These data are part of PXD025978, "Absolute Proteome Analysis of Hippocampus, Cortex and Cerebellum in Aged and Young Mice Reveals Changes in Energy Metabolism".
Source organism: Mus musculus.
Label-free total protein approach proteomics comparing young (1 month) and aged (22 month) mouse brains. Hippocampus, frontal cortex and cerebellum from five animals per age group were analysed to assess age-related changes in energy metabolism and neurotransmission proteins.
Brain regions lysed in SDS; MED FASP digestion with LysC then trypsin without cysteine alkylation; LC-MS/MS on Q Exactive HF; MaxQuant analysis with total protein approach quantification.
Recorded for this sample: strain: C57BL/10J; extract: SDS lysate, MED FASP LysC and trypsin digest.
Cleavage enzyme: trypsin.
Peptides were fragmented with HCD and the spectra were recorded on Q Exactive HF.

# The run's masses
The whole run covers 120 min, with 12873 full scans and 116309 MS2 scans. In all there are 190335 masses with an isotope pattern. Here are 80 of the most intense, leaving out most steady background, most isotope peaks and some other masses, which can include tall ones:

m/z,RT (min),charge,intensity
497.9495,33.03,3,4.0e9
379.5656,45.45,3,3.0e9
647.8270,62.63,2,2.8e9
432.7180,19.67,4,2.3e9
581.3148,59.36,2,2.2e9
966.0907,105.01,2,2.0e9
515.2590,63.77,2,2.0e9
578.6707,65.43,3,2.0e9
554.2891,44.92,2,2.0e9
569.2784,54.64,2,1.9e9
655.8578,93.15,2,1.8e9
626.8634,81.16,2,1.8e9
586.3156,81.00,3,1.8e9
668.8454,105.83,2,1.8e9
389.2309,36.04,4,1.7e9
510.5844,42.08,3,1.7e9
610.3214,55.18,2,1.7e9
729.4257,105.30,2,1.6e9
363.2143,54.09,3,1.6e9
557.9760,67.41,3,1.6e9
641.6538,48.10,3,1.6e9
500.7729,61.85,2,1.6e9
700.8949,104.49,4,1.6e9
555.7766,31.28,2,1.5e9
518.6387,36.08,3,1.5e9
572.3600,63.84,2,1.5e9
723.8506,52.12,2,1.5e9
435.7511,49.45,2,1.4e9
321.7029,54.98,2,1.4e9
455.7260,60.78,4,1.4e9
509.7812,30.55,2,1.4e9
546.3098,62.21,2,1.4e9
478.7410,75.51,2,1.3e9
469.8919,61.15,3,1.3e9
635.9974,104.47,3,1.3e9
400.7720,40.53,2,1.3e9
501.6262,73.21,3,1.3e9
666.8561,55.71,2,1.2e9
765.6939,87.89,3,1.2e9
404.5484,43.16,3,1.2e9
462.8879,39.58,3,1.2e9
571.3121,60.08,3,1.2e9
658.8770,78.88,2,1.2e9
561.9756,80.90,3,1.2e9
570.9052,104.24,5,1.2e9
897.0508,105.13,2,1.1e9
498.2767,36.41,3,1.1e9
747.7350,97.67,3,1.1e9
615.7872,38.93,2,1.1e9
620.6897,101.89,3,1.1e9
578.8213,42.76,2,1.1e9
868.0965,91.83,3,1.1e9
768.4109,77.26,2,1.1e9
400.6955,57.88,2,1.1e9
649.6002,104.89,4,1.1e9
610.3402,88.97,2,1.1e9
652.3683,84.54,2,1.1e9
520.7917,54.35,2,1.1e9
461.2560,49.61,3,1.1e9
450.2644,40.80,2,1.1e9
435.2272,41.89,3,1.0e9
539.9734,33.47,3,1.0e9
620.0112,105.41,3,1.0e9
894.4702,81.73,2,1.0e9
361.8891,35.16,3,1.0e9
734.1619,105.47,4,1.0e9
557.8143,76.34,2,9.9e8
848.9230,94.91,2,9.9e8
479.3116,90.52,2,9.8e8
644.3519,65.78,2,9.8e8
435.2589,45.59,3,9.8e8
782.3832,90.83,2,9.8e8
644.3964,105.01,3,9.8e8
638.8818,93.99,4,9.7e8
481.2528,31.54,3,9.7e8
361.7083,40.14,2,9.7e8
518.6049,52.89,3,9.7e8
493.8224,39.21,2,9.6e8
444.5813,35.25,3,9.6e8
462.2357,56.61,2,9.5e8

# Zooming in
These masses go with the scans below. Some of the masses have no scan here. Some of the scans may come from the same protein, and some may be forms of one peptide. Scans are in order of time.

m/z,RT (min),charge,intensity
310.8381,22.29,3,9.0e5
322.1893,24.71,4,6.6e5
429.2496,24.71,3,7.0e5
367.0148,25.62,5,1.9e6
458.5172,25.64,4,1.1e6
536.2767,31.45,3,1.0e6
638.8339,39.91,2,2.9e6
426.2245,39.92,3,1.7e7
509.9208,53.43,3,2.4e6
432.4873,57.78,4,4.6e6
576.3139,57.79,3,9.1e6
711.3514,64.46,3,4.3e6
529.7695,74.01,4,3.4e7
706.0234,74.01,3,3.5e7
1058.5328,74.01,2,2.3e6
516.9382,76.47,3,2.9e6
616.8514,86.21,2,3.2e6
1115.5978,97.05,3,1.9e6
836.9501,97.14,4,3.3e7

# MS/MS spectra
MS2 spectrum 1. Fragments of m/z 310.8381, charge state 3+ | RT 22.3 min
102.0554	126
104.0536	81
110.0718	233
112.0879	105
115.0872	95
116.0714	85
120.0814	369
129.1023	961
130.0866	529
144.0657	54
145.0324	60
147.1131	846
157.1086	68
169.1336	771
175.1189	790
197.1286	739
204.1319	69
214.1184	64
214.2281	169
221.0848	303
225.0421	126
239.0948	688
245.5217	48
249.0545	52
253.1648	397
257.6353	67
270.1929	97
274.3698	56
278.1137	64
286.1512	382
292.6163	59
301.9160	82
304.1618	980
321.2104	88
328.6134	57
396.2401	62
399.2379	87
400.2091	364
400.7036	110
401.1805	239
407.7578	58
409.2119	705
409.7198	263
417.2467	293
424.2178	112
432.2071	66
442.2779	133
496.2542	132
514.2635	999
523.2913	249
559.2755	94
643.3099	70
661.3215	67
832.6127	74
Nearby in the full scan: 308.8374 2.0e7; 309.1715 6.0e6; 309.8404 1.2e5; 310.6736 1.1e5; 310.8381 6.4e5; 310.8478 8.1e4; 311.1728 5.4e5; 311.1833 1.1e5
Sequence: LREDLER (prob. 0.95)
Protein: Small ribosomal subunit protein uS13 (Rps18, P62270)
Labelled peaks: 514.2635: b4; 304.1618: y2; 175.1189: y1; 409.2119: y6^2; 253.1648: b2-17; 286.1512: y2-18; 400.2091: y6-18^2; 417.2467: y3; 401.1805: int RED; 496.2542: b4-18; 102.0554: imm E; 400.7036: y6-17^2; 112.0879: imm R-17; 270.1929: b2; 399.2379: b3; 643.3099: y5-18; 157.1086: y1-18; 661.3215: y5; 257.6353: b4^2

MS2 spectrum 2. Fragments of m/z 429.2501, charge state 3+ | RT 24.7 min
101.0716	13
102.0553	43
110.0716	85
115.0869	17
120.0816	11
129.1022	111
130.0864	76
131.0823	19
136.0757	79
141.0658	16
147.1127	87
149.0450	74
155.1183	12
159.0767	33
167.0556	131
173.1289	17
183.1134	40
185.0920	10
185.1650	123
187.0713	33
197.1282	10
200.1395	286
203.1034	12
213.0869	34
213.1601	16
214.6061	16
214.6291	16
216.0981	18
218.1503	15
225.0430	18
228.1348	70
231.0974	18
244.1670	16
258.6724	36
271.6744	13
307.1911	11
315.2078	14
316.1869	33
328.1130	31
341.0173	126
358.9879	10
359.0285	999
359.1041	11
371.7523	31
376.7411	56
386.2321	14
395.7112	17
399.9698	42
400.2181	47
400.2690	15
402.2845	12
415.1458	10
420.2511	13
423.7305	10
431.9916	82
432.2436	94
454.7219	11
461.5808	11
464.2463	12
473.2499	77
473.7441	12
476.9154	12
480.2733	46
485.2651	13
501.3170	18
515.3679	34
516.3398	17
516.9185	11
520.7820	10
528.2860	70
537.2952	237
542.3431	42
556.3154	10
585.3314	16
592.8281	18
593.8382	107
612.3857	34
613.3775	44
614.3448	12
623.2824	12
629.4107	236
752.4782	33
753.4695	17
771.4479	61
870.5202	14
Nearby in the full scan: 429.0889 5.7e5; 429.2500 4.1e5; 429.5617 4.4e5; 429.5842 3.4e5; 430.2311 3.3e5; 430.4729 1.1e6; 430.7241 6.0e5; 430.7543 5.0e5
Sequence: VLNTNIDGRRK (prob. 0.99)
Protein: Small ribosomal subunit protein uS13 (Rps18, P62270)
Labelled peaks: 537.2952: y9^2; 185.1650: a2; 129.1022: y1-18; 593.8382: y10^2; 147.1127: y1; 130.0864: y1-17; 528.2860: y9-18^2; 480.2733: y8^2; 258.6724: y4^2; 316.1869: y5^2; 516.3398: y4; 213.1601: b2
Apparently also in the isolation window: ADTEVSAAAARPK (3+), giving 187.0713: b2; 244.1670: y2; 400.2690: y3; 542.3431: y5; 613.3775: y6; 771.4479: y8; 870.5202: y9

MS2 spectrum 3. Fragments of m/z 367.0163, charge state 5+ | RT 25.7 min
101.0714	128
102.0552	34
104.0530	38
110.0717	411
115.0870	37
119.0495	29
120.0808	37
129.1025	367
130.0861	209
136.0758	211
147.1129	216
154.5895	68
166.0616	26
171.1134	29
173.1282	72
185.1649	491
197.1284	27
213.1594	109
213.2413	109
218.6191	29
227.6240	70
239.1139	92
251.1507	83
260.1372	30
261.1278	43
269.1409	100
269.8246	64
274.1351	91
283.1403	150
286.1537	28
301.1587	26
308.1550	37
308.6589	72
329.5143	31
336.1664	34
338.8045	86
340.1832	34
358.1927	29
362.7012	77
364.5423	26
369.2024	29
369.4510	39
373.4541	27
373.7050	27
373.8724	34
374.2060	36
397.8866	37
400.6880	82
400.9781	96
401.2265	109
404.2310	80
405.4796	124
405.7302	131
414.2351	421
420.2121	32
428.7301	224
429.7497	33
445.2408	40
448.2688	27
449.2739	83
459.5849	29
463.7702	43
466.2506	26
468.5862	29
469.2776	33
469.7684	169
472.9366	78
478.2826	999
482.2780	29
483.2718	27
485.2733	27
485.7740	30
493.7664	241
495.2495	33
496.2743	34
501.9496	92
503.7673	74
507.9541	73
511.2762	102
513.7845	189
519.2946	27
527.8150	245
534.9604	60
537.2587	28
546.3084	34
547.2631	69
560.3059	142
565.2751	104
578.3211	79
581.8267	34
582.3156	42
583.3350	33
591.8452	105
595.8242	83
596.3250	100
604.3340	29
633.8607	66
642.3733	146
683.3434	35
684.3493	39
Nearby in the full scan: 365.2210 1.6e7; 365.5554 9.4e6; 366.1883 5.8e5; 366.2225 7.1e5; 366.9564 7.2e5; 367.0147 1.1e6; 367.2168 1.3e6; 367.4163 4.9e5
Sequence: LVPTHTQVPVHRRYK (prob. 0.95)
Protein: Sorting nexin-18 (Snx18, Q91ZR2)
Labelled peaks: 478.2826: y7^2; 185.1649: a2; 110.0717: imm H; 129.1025: y1-18; 527.8150: y8^2; 147.1129: y1; 136.0758: imm Y; 130.0861: y1-17; 469.7684: y7-17^2; 642.3733: y10^2; 101.0714: imm Q; 213.1594: b2; 591.8452: y9^2; 565.2751: int PTHTQ; 633.8607: y10-17^2; 336.1664: int PTH; 429.7497: y6^2; 583.3350: y9-17^2; 448.2688: y3-18

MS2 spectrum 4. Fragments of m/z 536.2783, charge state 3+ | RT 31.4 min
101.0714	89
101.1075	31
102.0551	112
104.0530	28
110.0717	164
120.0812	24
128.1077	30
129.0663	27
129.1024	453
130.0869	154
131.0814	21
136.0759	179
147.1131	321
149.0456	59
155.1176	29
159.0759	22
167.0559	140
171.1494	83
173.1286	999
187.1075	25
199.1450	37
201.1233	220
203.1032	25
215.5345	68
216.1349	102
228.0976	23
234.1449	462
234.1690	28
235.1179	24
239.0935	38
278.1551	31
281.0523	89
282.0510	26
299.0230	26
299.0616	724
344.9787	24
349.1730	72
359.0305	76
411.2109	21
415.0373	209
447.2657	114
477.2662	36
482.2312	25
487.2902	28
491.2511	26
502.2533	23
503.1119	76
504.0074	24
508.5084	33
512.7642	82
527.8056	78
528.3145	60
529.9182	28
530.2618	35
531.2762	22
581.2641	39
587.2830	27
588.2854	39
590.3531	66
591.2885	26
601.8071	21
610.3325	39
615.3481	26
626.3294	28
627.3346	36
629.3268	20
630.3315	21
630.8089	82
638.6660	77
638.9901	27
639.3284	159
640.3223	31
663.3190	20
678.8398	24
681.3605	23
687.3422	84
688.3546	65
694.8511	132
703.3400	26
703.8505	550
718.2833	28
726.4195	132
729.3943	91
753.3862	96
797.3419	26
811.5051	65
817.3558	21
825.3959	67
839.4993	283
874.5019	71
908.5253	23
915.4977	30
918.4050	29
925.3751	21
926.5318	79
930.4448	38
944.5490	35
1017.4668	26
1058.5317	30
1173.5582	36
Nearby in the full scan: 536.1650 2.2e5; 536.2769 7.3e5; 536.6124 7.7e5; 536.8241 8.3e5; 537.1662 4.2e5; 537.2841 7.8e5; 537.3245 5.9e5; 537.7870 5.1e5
Sequence: TVEMRDGEVIKDSK (prob. 0.99)
Protein: Glial fibrillary acidic protein (Gfap, P03995)
Labelled peaks: 173.1286: a2; 703.8505: y12^2; 234.1449: y2; 129.1024: y1-18; 147.1131: y1; 201.1233: b2; 639.3284: y11^2; 130.0869: y1-17; 694.8511: y12-18^2; 102.0551: imm E; 216.1349: y2-18; 753.3862: y13^2; 687.3422: b12^2; 349.1730: y3; 590.3531: y5; 477.2662: y4; 101.1075: imm K; 918.4050: b8; 104.0530: imm M; 1017.4668: b9; 630.3315: y11-18^2

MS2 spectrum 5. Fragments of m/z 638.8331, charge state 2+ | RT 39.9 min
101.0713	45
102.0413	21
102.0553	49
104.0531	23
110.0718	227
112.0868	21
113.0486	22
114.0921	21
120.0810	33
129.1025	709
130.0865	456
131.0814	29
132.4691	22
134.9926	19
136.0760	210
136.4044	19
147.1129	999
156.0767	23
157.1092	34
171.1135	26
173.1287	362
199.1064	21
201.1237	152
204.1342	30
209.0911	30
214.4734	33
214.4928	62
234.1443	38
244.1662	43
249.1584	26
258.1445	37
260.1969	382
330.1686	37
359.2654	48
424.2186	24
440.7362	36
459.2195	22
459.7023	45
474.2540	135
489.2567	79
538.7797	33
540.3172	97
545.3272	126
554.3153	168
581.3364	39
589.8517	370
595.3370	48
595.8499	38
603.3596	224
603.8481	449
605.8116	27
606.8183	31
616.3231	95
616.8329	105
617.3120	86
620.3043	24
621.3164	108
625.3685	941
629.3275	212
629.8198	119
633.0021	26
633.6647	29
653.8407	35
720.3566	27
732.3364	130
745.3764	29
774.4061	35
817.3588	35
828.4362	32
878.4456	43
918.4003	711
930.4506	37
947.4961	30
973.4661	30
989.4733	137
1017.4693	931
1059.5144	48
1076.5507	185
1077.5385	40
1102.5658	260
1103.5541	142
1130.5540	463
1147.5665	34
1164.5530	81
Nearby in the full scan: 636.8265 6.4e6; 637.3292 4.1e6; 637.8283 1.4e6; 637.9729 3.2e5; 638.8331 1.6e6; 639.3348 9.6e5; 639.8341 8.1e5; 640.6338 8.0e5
Against scan 4, this peptide measures about 330.16 Da lighter. Shared peaks include scan 4's b2, b8, b9 and y1. Moved by the same mass, divided by the ion's charge: scan 4's y5 to 260.1969 (y2 here), y11^2 to 474.2540 (y8^2 here), y12^2 to 538.7797 (y9^2 here).
Sequence: TVEMRDGEVIK (prob. 0.99)
Protein: Glial fibrillary acidic protein (Gfap, P03995)
Labelled peaks: 147.1129: y1; 1017.4693: b9; 918.4003: b8; 129.1025: y1-18; 1130.5540: b10; 130.0865: y1-17; 260.1969: y2; 173.1287: a2; 1102.5658: a10; 1076.5507: y9; 201.1237: b2; 989.4733: a9; 474.2540: y8^2; 732.3364: b6; 545.3272: y5; 629.8198: precursor-18^2; 617.3120: b5; 102.0553: imm E; 1059.5144: y9-17; 359.2654: y3; 459.7023: b8^2; 330.1686: b3; 538.7797: y9^2; 947.4961: y8; 104.0531: imm M; 112.0868: imm R-17

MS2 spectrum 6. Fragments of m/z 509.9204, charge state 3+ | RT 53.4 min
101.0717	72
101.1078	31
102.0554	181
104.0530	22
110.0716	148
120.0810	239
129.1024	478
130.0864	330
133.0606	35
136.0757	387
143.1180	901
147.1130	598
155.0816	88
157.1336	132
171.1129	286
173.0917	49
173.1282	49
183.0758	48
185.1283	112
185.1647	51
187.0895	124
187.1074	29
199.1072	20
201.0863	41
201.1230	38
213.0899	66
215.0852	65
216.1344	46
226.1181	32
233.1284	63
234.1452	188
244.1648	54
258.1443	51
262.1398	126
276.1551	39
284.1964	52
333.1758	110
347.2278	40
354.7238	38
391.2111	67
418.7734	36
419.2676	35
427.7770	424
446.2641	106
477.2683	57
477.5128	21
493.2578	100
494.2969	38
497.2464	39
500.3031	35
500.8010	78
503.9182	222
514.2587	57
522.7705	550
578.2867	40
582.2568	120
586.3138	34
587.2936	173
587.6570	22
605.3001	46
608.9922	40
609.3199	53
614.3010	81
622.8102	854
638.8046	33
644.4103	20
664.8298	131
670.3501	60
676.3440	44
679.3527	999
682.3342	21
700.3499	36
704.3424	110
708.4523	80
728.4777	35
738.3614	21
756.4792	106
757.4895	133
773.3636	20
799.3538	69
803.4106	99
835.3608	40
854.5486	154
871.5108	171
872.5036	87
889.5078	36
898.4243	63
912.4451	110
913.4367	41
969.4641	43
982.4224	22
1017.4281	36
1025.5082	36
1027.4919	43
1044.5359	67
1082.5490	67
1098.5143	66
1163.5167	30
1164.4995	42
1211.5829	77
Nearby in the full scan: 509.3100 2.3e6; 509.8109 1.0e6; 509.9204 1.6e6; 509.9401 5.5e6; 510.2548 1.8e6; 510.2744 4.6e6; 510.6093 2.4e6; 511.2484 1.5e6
Sequence: QATGRFEEDFISK (prob. 0.99)
Protein: Sorting nexin-18 (Snx18, Q91ZR2)
Labelled peaks: 147.1130: y1; 129.1024: y1-18; 130.0864: y1-17; 120.0810: imm F; 503.9182: precursor-18^3; 234.1452: y2; 102.0554: imm E; 664.8298: y11^2; 582.2568: b10-18^2; 614.3010: y10^2; 101.0717: a1; 477.2683: y4-17; 609.3199: y5; 183.0758: b2-17; 216.1344: y2-18; 605.3001: y10-18^2; 1164.4995: b10-17; 347.2278: y3; 497.2464: b5-17; 494.2969: y4; 700.3499: y12^2; 1017.4281: b9-17; 638.8046: b11-18^2; 101.1078: imm K; 1163.5167: b10-18; 738.3614: y6; 773.3636: b7-17
Apparently also in the isolation window: YPLRLIDK (2+), giving 262.1398: y2; 644.4103: y5; 756.4792: b6; 757.4895: y6; 854.5486: y7

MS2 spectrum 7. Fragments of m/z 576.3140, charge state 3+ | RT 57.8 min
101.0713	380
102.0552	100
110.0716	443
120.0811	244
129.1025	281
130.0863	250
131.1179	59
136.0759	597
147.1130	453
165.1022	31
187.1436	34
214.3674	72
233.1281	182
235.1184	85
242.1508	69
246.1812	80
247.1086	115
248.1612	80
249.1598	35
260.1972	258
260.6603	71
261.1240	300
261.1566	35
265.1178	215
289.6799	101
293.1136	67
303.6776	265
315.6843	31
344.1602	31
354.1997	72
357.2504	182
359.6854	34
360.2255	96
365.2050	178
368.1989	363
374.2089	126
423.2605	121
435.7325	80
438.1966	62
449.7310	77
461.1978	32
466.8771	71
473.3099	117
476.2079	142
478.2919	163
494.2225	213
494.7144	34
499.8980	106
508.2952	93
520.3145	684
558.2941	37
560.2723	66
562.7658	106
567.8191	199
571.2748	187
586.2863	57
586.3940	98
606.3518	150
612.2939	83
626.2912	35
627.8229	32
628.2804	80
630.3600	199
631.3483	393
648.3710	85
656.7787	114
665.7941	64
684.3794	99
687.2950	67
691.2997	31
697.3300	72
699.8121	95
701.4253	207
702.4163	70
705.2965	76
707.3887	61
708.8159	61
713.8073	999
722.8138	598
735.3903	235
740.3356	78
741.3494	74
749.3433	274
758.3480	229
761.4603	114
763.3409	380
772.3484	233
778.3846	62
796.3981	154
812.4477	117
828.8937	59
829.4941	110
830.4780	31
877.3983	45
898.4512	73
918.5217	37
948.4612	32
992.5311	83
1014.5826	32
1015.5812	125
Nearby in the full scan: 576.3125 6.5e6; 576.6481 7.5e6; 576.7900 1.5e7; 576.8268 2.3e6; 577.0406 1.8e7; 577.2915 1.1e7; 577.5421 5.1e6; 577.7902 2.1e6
Sequence: ARHLQEYQDLLNVK (prob. 0.99)
Protein: Glial fibrillary acidic protein (Gfap, P03995)
Labelled peaks: 136.0759: imm Y; 147.1130: y1; 110.0716: imm H; 101.0713: imm Q; 368.1989: b6^2; 129.1025: y1-18; 303.6776: b5^2; 130.0863: y1-17; 735.3903: b6; 701.4253: y6; 571.2748: b9^2; 365.2050: b3; 478.2919: b4; 606.3518: b5; 473.3099: y4; 812.4477: y7-17; 562.7658: b9-17^2; 102.0552: imm E; 586.3940: y5; 360.2255: y3; 246.1812: y2; 449.7310: b7^2; 898.4512: b7; 359.6854: b6-17^2; 627.8229: b10^2

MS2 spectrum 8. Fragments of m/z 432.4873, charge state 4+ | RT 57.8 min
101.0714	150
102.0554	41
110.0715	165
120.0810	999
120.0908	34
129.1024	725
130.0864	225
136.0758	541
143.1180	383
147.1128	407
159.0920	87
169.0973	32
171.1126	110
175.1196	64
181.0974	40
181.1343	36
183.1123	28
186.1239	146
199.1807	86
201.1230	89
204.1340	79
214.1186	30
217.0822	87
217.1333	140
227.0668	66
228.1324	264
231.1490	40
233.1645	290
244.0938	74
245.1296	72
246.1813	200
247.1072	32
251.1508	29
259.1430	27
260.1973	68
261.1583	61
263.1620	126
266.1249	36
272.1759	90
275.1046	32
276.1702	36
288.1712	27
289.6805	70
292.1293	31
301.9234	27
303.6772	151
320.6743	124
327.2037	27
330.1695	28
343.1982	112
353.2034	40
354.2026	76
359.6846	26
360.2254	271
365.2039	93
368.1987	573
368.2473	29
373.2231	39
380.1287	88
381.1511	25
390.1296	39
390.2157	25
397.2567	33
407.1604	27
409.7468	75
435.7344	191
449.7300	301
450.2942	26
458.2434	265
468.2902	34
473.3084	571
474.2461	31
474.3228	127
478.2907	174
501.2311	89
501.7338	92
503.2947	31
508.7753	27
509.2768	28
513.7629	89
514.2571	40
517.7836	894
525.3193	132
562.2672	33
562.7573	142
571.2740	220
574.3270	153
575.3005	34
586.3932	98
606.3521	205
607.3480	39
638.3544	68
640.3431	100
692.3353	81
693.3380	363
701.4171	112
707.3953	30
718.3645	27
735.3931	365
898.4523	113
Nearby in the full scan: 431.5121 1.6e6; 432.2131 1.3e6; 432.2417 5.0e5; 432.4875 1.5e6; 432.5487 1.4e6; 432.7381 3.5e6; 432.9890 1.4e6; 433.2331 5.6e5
The same neutral mass as scan 7, in a different charge state and at about the same time. Recurring here: that scan's b7^2, b9^2, y1, y2, y3, y4, y5 and y6.
Sequence: ARHLQEYQDLLNVK (prob. 0.99)
Protein: Glial fibrillary acidic protein (Gfap, P03995)
Labelled peaks: 129.1024: y1-18; 368.1987: b6^2; 473.3084: y4; 136.0758: imm Y; 147.1128: y1; 735.3931: b6; 449.7300: b7^2; 360.2254: y3; 130.0864: y1-17; 571.2740: b9^2; 606.3521: b5; 246.1813: y2; 478.2907: b4; 110.0715: imm H; 303.6772: b5^2; 101.0714: imm Q; 562.7573: b9-17^2; 898.4523: b7; 343.1982: y3-17; 701.4171: y6; 586.3932: y5; 365.2039: b3; 513.7629: b8^2; 102.0554: imm E; 562.2672: b9-18^2; 707.3953: a6; 327.2037: int LNV; 718.3645: b6-17; 359.6846: b6-17^2; 450.2942: a4

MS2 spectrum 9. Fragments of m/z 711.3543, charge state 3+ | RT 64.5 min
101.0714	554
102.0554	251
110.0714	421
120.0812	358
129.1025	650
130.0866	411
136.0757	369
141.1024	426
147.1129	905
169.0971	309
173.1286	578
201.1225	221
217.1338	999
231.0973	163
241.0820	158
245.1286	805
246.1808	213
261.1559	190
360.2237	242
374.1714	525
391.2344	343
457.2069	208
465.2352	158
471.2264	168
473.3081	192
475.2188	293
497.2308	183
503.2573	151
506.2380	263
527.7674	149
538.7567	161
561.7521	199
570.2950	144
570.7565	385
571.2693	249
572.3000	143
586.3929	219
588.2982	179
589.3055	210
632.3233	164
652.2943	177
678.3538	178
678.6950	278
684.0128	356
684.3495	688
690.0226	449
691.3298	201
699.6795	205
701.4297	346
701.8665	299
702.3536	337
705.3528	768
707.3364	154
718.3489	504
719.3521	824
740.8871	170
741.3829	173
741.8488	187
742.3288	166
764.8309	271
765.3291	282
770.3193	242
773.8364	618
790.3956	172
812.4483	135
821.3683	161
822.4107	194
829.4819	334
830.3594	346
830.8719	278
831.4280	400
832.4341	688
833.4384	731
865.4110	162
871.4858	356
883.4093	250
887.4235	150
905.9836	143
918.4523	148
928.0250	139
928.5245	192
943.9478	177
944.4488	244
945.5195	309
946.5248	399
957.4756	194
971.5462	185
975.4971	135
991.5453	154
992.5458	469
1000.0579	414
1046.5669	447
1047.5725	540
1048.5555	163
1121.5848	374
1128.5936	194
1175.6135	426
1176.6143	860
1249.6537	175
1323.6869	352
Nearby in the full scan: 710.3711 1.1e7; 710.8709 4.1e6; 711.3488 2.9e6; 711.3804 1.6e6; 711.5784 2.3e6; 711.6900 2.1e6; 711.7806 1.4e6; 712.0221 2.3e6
Against scan 7, the neutral mass is about 405.12 Da heavier. Recurring here: that scan's y1, y2, y3, y4, y5 and y6. Moved by the same mass, divided by the ion's charge: that scan's b3 to 770.3193 (b6 here), b4 to 883.4093 (b7 here), b5^2 to 506.2380 (b8^2 here), b6^2 to 570.7565 (b9^2 here), b7^2 to 652.2943 (b10^2 here).
Sequence: EEM(ox)ARHLQEYQDLLNVK (prob. 0.99)
Protein: Glial fibrillary acidic protein (Gfap, P03995)
Labelled peaks: 147.1129: y1; 705.3528: precursor-18^3; 129.1025: y1-18; 773.8364: b12^2; 101.0714: imm Q; 992.5458: y8; 690.0226: precursor-64^3; 110.0714: imm H; 130.0866: y1-17; 570.7565: b9^2; 1121.5848: y9; 136.0757: imm Y; 830.3594: b13^2; 701.4297: y6; 829.4819: y7; 765.3291: b12-17^2; 764.8309: b12-18^2; 506.2380: b8^2; 102.0554: a1; 883.4093: b7; 944.4488: b15^2 iso1; 360.2237: y3; 770.3193: b6; 586.3929: y5; 246.1808: y2; 561.7521: b9-18^2; 473.3081: y4; 497.2308: b8-18^2; 943.9478: b15^2; 652.2943: b10^2; 1249.6537: y10; 741.3829: y12-18^2; 742.3288: a6; 231.0973: a2; 865.4110: b7-18; 821.3683: b13-18^2; 241.0820: b2-18; 975.4971: y8-17; 812.4483: y7-17

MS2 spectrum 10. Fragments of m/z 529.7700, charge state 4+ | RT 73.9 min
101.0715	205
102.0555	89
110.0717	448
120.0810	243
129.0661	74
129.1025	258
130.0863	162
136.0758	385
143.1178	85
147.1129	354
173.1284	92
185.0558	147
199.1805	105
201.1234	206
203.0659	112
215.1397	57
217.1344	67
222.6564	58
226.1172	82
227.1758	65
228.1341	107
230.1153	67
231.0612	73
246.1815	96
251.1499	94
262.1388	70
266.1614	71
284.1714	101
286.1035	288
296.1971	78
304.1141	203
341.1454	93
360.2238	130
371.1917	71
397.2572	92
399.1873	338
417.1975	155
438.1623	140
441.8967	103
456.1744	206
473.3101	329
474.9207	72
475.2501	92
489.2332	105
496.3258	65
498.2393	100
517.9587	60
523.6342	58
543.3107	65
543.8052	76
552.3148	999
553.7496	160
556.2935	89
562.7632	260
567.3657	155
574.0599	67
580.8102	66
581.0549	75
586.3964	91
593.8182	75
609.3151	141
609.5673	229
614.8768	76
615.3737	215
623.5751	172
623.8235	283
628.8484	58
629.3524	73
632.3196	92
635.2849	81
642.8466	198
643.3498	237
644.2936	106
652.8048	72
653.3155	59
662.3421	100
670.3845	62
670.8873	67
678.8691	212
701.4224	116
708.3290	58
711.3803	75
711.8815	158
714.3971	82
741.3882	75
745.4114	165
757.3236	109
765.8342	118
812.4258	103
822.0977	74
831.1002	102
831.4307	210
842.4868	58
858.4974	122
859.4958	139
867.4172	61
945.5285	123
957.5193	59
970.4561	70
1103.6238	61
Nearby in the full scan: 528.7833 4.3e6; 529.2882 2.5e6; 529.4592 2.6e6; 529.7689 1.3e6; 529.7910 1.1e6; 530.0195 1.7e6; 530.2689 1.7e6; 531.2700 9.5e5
Relative to scan 9, this peptide measures about 15.99 Da lighter. The peaks in common include scan 9's y1, y2, y3, y4, y5 and y6. Shifted by that mass, divided by the ion's charge: scan 9's b7 to 867.4172, b8^2 to 498.2393, b9^2 to 562.7632, b10^2 to 644.2936, b12^2 to 765.8342.
Sequence: EEMARHLQEYQDLLNVK (prob. 0.99)
Protein: Glial fibrillary acidic protein (Gfap, P03995)
Labelled peaks: 110.0717: imm H; 136.0758: imm Y; 147.1129: y1; 473.3101: y4; 562.7632: b9^2; 129.1025: y1-18; 101.0715: imm Q; 130.0863: y1-17; 553.7496: b9-18^2; 360.2238: y3; 765.8342: b12^2; 701.4224: y6; 757.3236: b12-17^2; 644.2936: b10^2; 489.2332: b8-18^2; 498.2393: b8^2; 246.1815: y2; 586.3964: y5; 102.0555: a1; 635.2849: b10-18^2; 741.3882: y12-18^2; 371.1917: int LQE; 867.4172: b7; 708.3290: b11^2

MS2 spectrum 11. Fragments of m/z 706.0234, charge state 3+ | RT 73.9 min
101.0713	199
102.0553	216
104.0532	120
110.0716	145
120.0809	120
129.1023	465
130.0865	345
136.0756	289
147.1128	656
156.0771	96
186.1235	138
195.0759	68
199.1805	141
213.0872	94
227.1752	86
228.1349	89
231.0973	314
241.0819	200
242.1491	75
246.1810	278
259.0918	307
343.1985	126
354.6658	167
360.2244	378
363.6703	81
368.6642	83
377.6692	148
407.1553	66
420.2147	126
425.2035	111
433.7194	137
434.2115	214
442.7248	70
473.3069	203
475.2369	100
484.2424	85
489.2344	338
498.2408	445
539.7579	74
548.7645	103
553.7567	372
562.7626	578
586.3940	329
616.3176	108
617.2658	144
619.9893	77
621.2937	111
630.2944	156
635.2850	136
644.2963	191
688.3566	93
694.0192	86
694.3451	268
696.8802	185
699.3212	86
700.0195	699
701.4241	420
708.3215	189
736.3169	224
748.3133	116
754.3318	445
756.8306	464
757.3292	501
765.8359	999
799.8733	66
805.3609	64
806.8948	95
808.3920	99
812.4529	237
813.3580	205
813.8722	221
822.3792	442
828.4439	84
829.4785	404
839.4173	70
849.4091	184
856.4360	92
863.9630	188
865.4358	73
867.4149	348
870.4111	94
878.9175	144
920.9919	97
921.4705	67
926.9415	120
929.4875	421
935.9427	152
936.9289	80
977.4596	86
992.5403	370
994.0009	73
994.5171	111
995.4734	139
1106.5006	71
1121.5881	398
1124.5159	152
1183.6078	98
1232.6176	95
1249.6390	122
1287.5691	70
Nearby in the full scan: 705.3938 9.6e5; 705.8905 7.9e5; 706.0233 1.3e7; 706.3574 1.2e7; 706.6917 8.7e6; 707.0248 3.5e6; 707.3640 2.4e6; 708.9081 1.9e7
The same neutral mass as scan 10, in a different charge state and at about the same time. Shared peaks include scan 10's b11^2, b12^2, y1, y2, y3, y4, y5 and y6.
Sequence: EEMARHLQEYQDLLNVK (prob. 0.99)
Protein: Glial fibrillary acidic protein (Gfap, P03995)
Labelled peaks: 765.8359: b12^2; 700.0195: precursor-18^3; 147.1128: y1; 562.7626: b9^2; 757.3292: b12-17^2; 129.1023: y1-18; 756.8306: b12-18^2; 754.3318: b6; 498.2408: b8^2; 822.3792: b13^2; 929.4875: y15^2; 701.4241: y6; 829.4785: y7; 1121.5881: y9; 360.2244: y3; 553.7567: b9-18^2; 992.5403: y8; 867.4149: b7; 130.0865: y1-17; 489.2344: b8-18^2; 586.3940: y5; 231.0973: a2; 259.0918: b2; 136.0756: imm Y; 246.1810: y2; 812.4529: y7-17; 736.3169: b6-18; 813.8722: b13-17^2; 102.0553: a1; 434.2115: b7^2; 473.3069: y4; 241.0819: b2-18; 101.0713: imm Q; 644.2963: b10^2; 708.3215: b11^2; 863.9630: y14^2; 849.4091: b7-18; 1124.5159: b9; 935.9427: b15^2; 377.6692: b6^2; 110.0716: imm H; 878.9175: b14^2; 617.2658: b5; 199.1805: int LL-28; 995.4734: b8; 635.2850: b10-18^2; 343.1985: y3-17; 1249.6390: y10; 926.9415: b15-18^2; 104.0532: imm M; 425.2035: b7-18^2; 616.3176: y10-18^2; 1232.6176: y10-17; 870.4111: b14-17^2; 228.1349: int LN; 227.1752: int LL; 699.3212: b11-18^2; 977.4596: b8-18; 828.4439: y13^2; 368.6642: b6-18^2; 619.9893: y15^3; 242.1491: int LQ; 994.0009: y16^2; 1106.5006: b9-18; 1287.5691: b10; 839.4173: a7; 407.1553: int YQD

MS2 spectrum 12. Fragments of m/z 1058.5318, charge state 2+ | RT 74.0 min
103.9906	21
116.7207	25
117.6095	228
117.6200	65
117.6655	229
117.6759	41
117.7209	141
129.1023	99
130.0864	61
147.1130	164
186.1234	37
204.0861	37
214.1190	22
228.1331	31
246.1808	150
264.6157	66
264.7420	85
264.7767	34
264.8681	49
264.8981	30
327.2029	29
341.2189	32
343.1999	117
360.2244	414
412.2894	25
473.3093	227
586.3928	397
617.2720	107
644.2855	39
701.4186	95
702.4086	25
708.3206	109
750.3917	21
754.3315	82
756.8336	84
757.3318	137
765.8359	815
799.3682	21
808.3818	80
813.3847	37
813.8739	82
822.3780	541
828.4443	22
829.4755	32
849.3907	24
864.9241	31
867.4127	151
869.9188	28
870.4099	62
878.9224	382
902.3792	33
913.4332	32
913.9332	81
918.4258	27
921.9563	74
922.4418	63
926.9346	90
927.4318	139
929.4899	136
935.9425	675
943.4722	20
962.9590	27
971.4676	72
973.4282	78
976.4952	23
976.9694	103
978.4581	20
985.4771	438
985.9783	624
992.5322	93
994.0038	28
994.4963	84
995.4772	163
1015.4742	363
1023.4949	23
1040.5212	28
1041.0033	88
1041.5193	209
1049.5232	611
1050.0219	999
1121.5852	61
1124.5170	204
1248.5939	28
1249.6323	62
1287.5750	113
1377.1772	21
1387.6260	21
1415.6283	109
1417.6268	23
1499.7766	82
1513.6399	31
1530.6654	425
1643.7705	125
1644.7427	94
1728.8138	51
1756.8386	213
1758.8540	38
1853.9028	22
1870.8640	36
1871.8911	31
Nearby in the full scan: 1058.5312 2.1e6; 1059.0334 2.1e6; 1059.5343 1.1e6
Same neutral mass as scan 11, at another charge and at about the same time. Recurring here: scan 11's y6, y7, y8, y9, y10, y13^2, y15^2 and y16^2.
Sequence: EEMARHLQEYQDLLNVK (prob. 0.99)
Protein: Glial fibrillary acidic protein (Gfap, P03995)
Labelled peaks: 1050.0219: precursor-17^2; 765.8359: b12^2; 935.9425: b15^2; 985.9783: b16^2 iso1; 1049.5232: precursor-18^2; 822.3780: b13^2; 985.4771: b16^2; 1530.6654: b12; 360.2244: y3; 586.3928: y5; 878.9224: b14^2; 473.3093: y4; 1756.8386: b14; 1124.5170: b9; 147.1130: y1; 995.4772: b8; 867.4127: b7; 246.1808: y2; 927.4318: b15-17^2; 757.3318: b12-17^2; 929.4899: y15^2; 1643.7705: b13; 343.1999: y3-17; 1287.5750: b10; 1415.6283: b11; 708.3206: b11^2; 617.2720: b5; 976.9694: b16-17^2; 129.1023: y1-18; 701.4186: y6; 992.5322: y8; 926.9346: b15-18^2; 756.8336: b12-18^2; 813.8739: b13-17^2; 1499.7766: y12; 754.3315: b6; 870.4099: b14-17^2; 1249.6323: y10; 130.0864: y1-17; 1121.5852: y9; 644.2855: b10^2; 186.1234: int NV-28; 813.3847: b13-18^2; 1870.8640: b15; 341.2189: int LLN; 829.4755: y7; 1513.6399: b12-17; 228.1331: int LN; 327.2029: int LNV; 869.9188: b14-18^2; 994.0038: y16^2; 849.3907: b7-18; 214.1190: int NV; 828.4443: y13^2; 750.3917: y12^2; 978.4581: b8-17

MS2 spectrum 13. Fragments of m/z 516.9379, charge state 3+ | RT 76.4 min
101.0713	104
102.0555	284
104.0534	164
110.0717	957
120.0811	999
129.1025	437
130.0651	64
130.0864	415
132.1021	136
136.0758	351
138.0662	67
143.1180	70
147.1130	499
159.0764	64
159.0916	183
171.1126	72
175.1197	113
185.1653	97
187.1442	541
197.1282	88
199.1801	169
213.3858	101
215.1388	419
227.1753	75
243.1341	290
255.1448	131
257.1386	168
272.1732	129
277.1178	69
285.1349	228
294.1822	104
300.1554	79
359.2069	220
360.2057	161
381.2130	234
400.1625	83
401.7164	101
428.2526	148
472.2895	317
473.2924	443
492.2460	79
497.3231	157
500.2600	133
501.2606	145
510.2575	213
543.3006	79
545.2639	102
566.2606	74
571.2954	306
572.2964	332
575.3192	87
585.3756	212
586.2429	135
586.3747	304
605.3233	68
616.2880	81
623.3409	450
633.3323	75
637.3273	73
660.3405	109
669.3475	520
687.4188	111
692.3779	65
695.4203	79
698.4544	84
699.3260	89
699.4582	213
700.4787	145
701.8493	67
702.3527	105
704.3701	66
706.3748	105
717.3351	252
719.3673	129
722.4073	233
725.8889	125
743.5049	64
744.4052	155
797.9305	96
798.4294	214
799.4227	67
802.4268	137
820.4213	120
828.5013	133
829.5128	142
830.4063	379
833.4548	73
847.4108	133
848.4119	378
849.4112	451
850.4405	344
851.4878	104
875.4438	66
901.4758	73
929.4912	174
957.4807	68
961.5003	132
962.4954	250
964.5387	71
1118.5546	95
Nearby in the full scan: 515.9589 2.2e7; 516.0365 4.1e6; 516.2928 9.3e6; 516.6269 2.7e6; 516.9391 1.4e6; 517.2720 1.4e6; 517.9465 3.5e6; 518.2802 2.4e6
Sequence: HFDWLYARLAEK (prob. 0.99)
Protein: Sorting nexin-18 (Snx18, Q91ZR2)
Labelled peaks: 120.0811: imm F; 110.0717: imm H; 147.1130: y1; 129.1025: y1-18; 130.0864: y1-17; 136.0758: imm Y; 102.0555: imm E; 285.1349: b2; 159.0916: imm W; 257.1386: a2; 586.2429: b4; 687.4188: y6; 702.3527: b11^2 iso1; 706.3748: y11^2; 545.2639: b8^2; 699.3260: b5; 575.3192: y9^2; 400.1625: b3; 637.3273: b10^2; 833.4548: y7-17; 701.8493: b11^2

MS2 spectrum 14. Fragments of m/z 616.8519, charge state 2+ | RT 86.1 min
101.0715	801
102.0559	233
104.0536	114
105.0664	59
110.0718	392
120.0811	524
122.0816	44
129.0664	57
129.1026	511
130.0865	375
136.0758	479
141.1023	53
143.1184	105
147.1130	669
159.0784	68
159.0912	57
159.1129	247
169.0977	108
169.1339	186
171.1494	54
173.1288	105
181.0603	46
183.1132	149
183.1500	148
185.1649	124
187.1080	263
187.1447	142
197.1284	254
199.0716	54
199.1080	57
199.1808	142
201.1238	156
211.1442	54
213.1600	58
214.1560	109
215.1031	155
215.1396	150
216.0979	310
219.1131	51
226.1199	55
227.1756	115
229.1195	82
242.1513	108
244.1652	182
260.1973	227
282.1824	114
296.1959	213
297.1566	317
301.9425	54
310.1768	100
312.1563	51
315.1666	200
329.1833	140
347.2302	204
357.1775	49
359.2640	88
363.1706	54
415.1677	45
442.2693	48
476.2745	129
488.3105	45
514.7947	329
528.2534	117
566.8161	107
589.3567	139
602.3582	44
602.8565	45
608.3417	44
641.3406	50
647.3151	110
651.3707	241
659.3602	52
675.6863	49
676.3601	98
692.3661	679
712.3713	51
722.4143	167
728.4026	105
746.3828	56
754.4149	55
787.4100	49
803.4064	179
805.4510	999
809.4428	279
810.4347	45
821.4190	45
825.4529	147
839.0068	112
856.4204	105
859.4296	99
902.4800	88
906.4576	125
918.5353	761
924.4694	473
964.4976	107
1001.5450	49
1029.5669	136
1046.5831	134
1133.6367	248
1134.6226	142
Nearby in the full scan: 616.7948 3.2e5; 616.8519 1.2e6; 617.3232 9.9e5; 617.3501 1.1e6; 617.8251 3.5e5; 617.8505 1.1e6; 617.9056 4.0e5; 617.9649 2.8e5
Sequence: VSQLLCLESIK (prob. 0.99)
Protein: ADP-ribosylation factor-like protein 6 (Arl6, O88848)
Labelled peaks: 805.4510: y7; 101.0715: imm Q; 918.5353: y8; 692.3661: y6; 147.1130: y1; 129.1026: y1-18; 130.0865: y1-17; 514.7947: y9-18^2; 297.1566: b3-18; 187.1080: b2; 159.1129: a2; 102.0559: imm E; 260.1973: y2; 347.2302: y3; 315.1666: b3; 329.1833: int SQL; 589.3567: y5; 1029.5669: y9-17; 476.2745: y4; 169.0977: b2-18; 442.2693: int SQLL; 608.3417: precursor-17^2

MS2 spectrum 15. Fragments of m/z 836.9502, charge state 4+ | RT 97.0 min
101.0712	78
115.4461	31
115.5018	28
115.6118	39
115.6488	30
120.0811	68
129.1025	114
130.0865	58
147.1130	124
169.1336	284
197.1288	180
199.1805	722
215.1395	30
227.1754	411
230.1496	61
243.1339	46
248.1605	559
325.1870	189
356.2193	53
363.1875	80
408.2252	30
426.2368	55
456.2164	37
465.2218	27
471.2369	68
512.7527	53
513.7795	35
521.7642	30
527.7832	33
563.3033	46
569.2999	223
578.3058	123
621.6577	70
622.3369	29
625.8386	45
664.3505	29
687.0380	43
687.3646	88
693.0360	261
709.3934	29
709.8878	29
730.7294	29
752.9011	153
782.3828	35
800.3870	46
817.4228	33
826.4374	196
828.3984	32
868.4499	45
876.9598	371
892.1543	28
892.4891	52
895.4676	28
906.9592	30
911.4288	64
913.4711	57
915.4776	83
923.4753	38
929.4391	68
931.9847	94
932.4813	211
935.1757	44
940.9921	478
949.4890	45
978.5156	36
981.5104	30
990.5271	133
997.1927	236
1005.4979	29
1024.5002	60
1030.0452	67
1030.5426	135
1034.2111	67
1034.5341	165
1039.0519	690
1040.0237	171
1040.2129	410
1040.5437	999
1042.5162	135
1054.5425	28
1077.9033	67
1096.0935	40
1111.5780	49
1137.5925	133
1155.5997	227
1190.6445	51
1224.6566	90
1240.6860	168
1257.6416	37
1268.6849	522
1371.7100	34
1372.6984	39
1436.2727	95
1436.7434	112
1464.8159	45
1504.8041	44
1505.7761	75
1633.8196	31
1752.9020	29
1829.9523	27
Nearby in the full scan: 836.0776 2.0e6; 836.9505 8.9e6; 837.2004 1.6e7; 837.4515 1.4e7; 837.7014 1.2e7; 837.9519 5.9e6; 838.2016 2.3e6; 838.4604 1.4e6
Sequence: LLEGEENRITIPVQTFSNLQIRETSLDTK (prob. 0.99)
Protein: Glial fibrillary acidic protein (Gfap, P03995)
Labelled peaks: 1040.5437: y27^3 iso1; 199.1805: a2; 1039.0519: y18^2; 248.1605: y2; 1268.6849: b11; 940.9921: y16^2; 227.1754: b2; 1040.2129: y27^3; 876.9598: y15^2; 169.1336: int PV-28; 693.0360: y18^3; 997.1927: y26^3; 1155.5997: b10; 569.2999: b10-18^2; 932.4813: y8-17; 826.4374: y14^2; 325.1870: int PVQ; 197.1288: int PV; 1240.6860: a11; 752.9011: y13^2; 1030.5426: y18-17^2; 1137.5925: b10-18; 990.5271: y17^2; 147.1130: y1; 578.3058: b10^2; 129.1025: y1-18; 931.9847: y16-18^2; 363.1875: y3; 101.0712: imm Q; 120.0811: imm F; 471.2369: b8^2; 1030.0452: y18-18^2; 1077.9033: y28^3; 230.1496: y2-18; 130.0865: y1-17; 426.2368: int PVQT; 356.2193: b3; 892.4891: y23^3 iso1; 1190.6445: y10; 243.1339: int LE; 563.3033: y5; 625.8386: b11-18^2; 868.4499: y15-17^2; 1464.8159: b13; 949.4890: y8; 935.1757: y24^3; 1504.8041: y13; 527.7832: b9^2; 817.4228: y14-18^2; 981.5104: y17-18^2; 215.1395: int IT; 730.7294: y19^3; 709.3934: y12^2; 1752.9020: y15; 664.3505: y6; 892.1543: y23^3; 1054.5425: b9

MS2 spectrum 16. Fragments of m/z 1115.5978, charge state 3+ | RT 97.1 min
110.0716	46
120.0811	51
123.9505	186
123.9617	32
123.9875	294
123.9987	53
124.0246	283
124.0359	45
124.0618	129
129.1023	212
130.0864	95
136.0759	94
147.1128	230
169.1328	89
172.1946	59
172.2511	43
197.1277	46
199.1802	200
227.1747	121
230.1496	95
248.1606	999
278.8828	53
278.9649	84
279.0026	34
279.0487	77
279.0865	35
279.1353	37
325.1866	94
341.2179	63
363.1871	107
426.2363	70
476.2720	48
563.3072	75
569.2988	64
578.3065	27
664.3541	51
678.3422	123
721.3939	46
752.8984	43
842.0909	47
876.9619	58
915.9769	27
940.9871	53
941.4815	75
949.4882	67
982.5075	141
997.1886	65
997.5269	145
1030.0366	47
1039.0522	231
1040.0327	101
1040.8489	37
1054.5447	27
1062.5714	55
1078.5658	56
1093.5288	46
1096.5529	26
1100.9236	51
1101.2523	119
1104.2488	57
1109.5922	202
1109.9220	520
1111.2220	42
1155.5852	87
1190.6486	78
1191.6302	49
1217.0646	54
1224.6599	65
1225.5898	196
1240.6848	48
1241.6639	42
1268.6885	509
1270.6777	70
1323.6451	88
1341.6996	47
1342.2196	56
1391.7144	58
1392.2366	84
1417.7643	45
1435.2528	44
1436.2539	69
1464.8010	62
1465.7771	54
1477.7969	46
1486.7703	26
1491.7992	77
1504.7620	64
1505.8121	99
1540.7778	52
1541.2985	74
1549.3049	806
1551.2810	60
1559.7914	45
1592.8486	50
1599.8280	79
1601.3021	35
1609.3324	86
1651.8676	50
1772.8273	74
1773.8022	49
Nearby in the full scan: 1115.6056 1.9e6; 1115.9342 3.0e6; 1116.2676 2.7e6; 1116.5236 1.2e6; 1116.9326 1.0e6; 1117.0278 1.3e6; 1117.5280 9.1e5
The same neutral mass as scan 15, at another charge and at about the same time. Shared peaks include that scan's y6, y8, y10, y13^2, y15^2, y16^2, y18^2 and y26^3.
Sequence: LLEGEENRITIPVQTFSNLQIRETSLDTK (prob. 0.99)
Protein: Glial fibrillary acidic protein (Gfap, P03995)
Labelled peaks: 248.1606: y2; 1549.3049: b27^2; 1109.9220: precursor-17^3; 1268.6885: b11; 1039.0522: y18^2; 147.1128: y1; 129.1023: y1-18; 1109.5922: precursor-18^3; 199.1802: a2; 997.5269: y26^3 iso1; 227.1747: b2; 363.1871: y3; 130.0864: y1-17; 230.1496: y2-18; 325.1866: int PVQ; 169.1328: int PV-28; 1155.5852: b10; 1599.8280: b28^2; 1190.6486: y10; 1491.7992: b26^2; 563.3072: y5; 941.4815: b8; 426.2363: int PVQT; 949.4882: y8; 997.1886: y26^3; 569.2988: b10-18^2; 1464.8010: b13; 1551.2810: y27-17^2; 1391.7144: b24^2; 876.9619: y15^2; 1062.5714: y9; 940.9871: y16^2; 1540.7778: b27-17^2; 664.3541: y6; 120.0811: imm F; 1592.8486: b14; 1651.8676: y14; 476.2720: y4; 1240.6848: a11; 1030.0366: y18-18^2; 197.1277: int PV; 1559.7914: y27^2; 1417.7643: y12; 1435.2528: b25^2; 752.8984: y13^2; 578.3065: b10^2; 1054.5447: b9; 1486.7703: y13-18

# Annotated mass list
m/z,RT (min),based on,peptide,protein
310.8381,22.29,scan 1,LREDLER,Rps18
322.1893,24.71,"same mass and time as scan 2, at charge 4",VLNTNIDGRRK,Rps18
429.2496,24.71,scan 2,VLNTNIDGRRK,Rps18
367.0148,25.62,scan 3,LVPTHTQVPVHRRYK,Snx18
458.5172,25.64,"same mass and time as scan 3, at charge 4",LVPTHTQVPVHRRYK,Snx18
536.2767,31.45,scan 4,TVEMRDGEVIKDSK,Gfap
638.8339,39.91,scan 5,TVEMRDGEVIK,Gfap
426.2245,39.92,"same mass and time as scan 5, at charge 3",TVEMRDGEVIK,Gfap
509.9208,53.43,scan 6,QATGRFEEDFISK,Snx18
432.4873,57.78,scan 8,ARHLQEYQDLLNVK,Gfap
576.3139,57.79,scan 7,ARHLQEYQDLLNVK,Gfap
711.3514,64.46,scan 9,EEM(ox)ARHLQEYQDLLNVK,Gfap
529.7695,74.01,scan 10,EEMARHLQEYQDLLNVK,Gfap
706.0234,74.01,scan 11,EEMARHLQEYQDLLNVK,Gfap
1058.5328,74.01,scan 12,EEMARHLQEYQDLLNVK,Gfap
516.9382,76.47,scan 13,HFDWLYARLAEK,Snx18
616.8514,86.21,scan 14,VSQLLCLESIK,Arl6
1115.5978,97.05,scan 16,LLEGEENRITIPVQTFSNLQIRETSLDTK,Gfap
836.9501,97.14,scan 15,LLEGEENRITIPVQTFSNLQIRETSLDTK,Gfap

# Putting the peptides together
- Scans 1 and 2: 2 peptides of Small ribosomal subunit protein uS13 (Rps18, P62270). These scans cover residues 15-25 and 107-113 of its 152 residues.
- Scans 3, 6 and 13: 3 peptides of Sorting nexin-18 (Snx18, Q91ZR2). These scans cover residues 290-316 and 329-341 of its 614 residues.
- Scans 4, 5, 7, 8, 9, 10, 11, 12, 15 and 16: 5 peptides of Glial fibrillary acidic protein (Gfap, P03995). These scans cover residues 337-353, 366-394 and 409-422 of its 430 residues.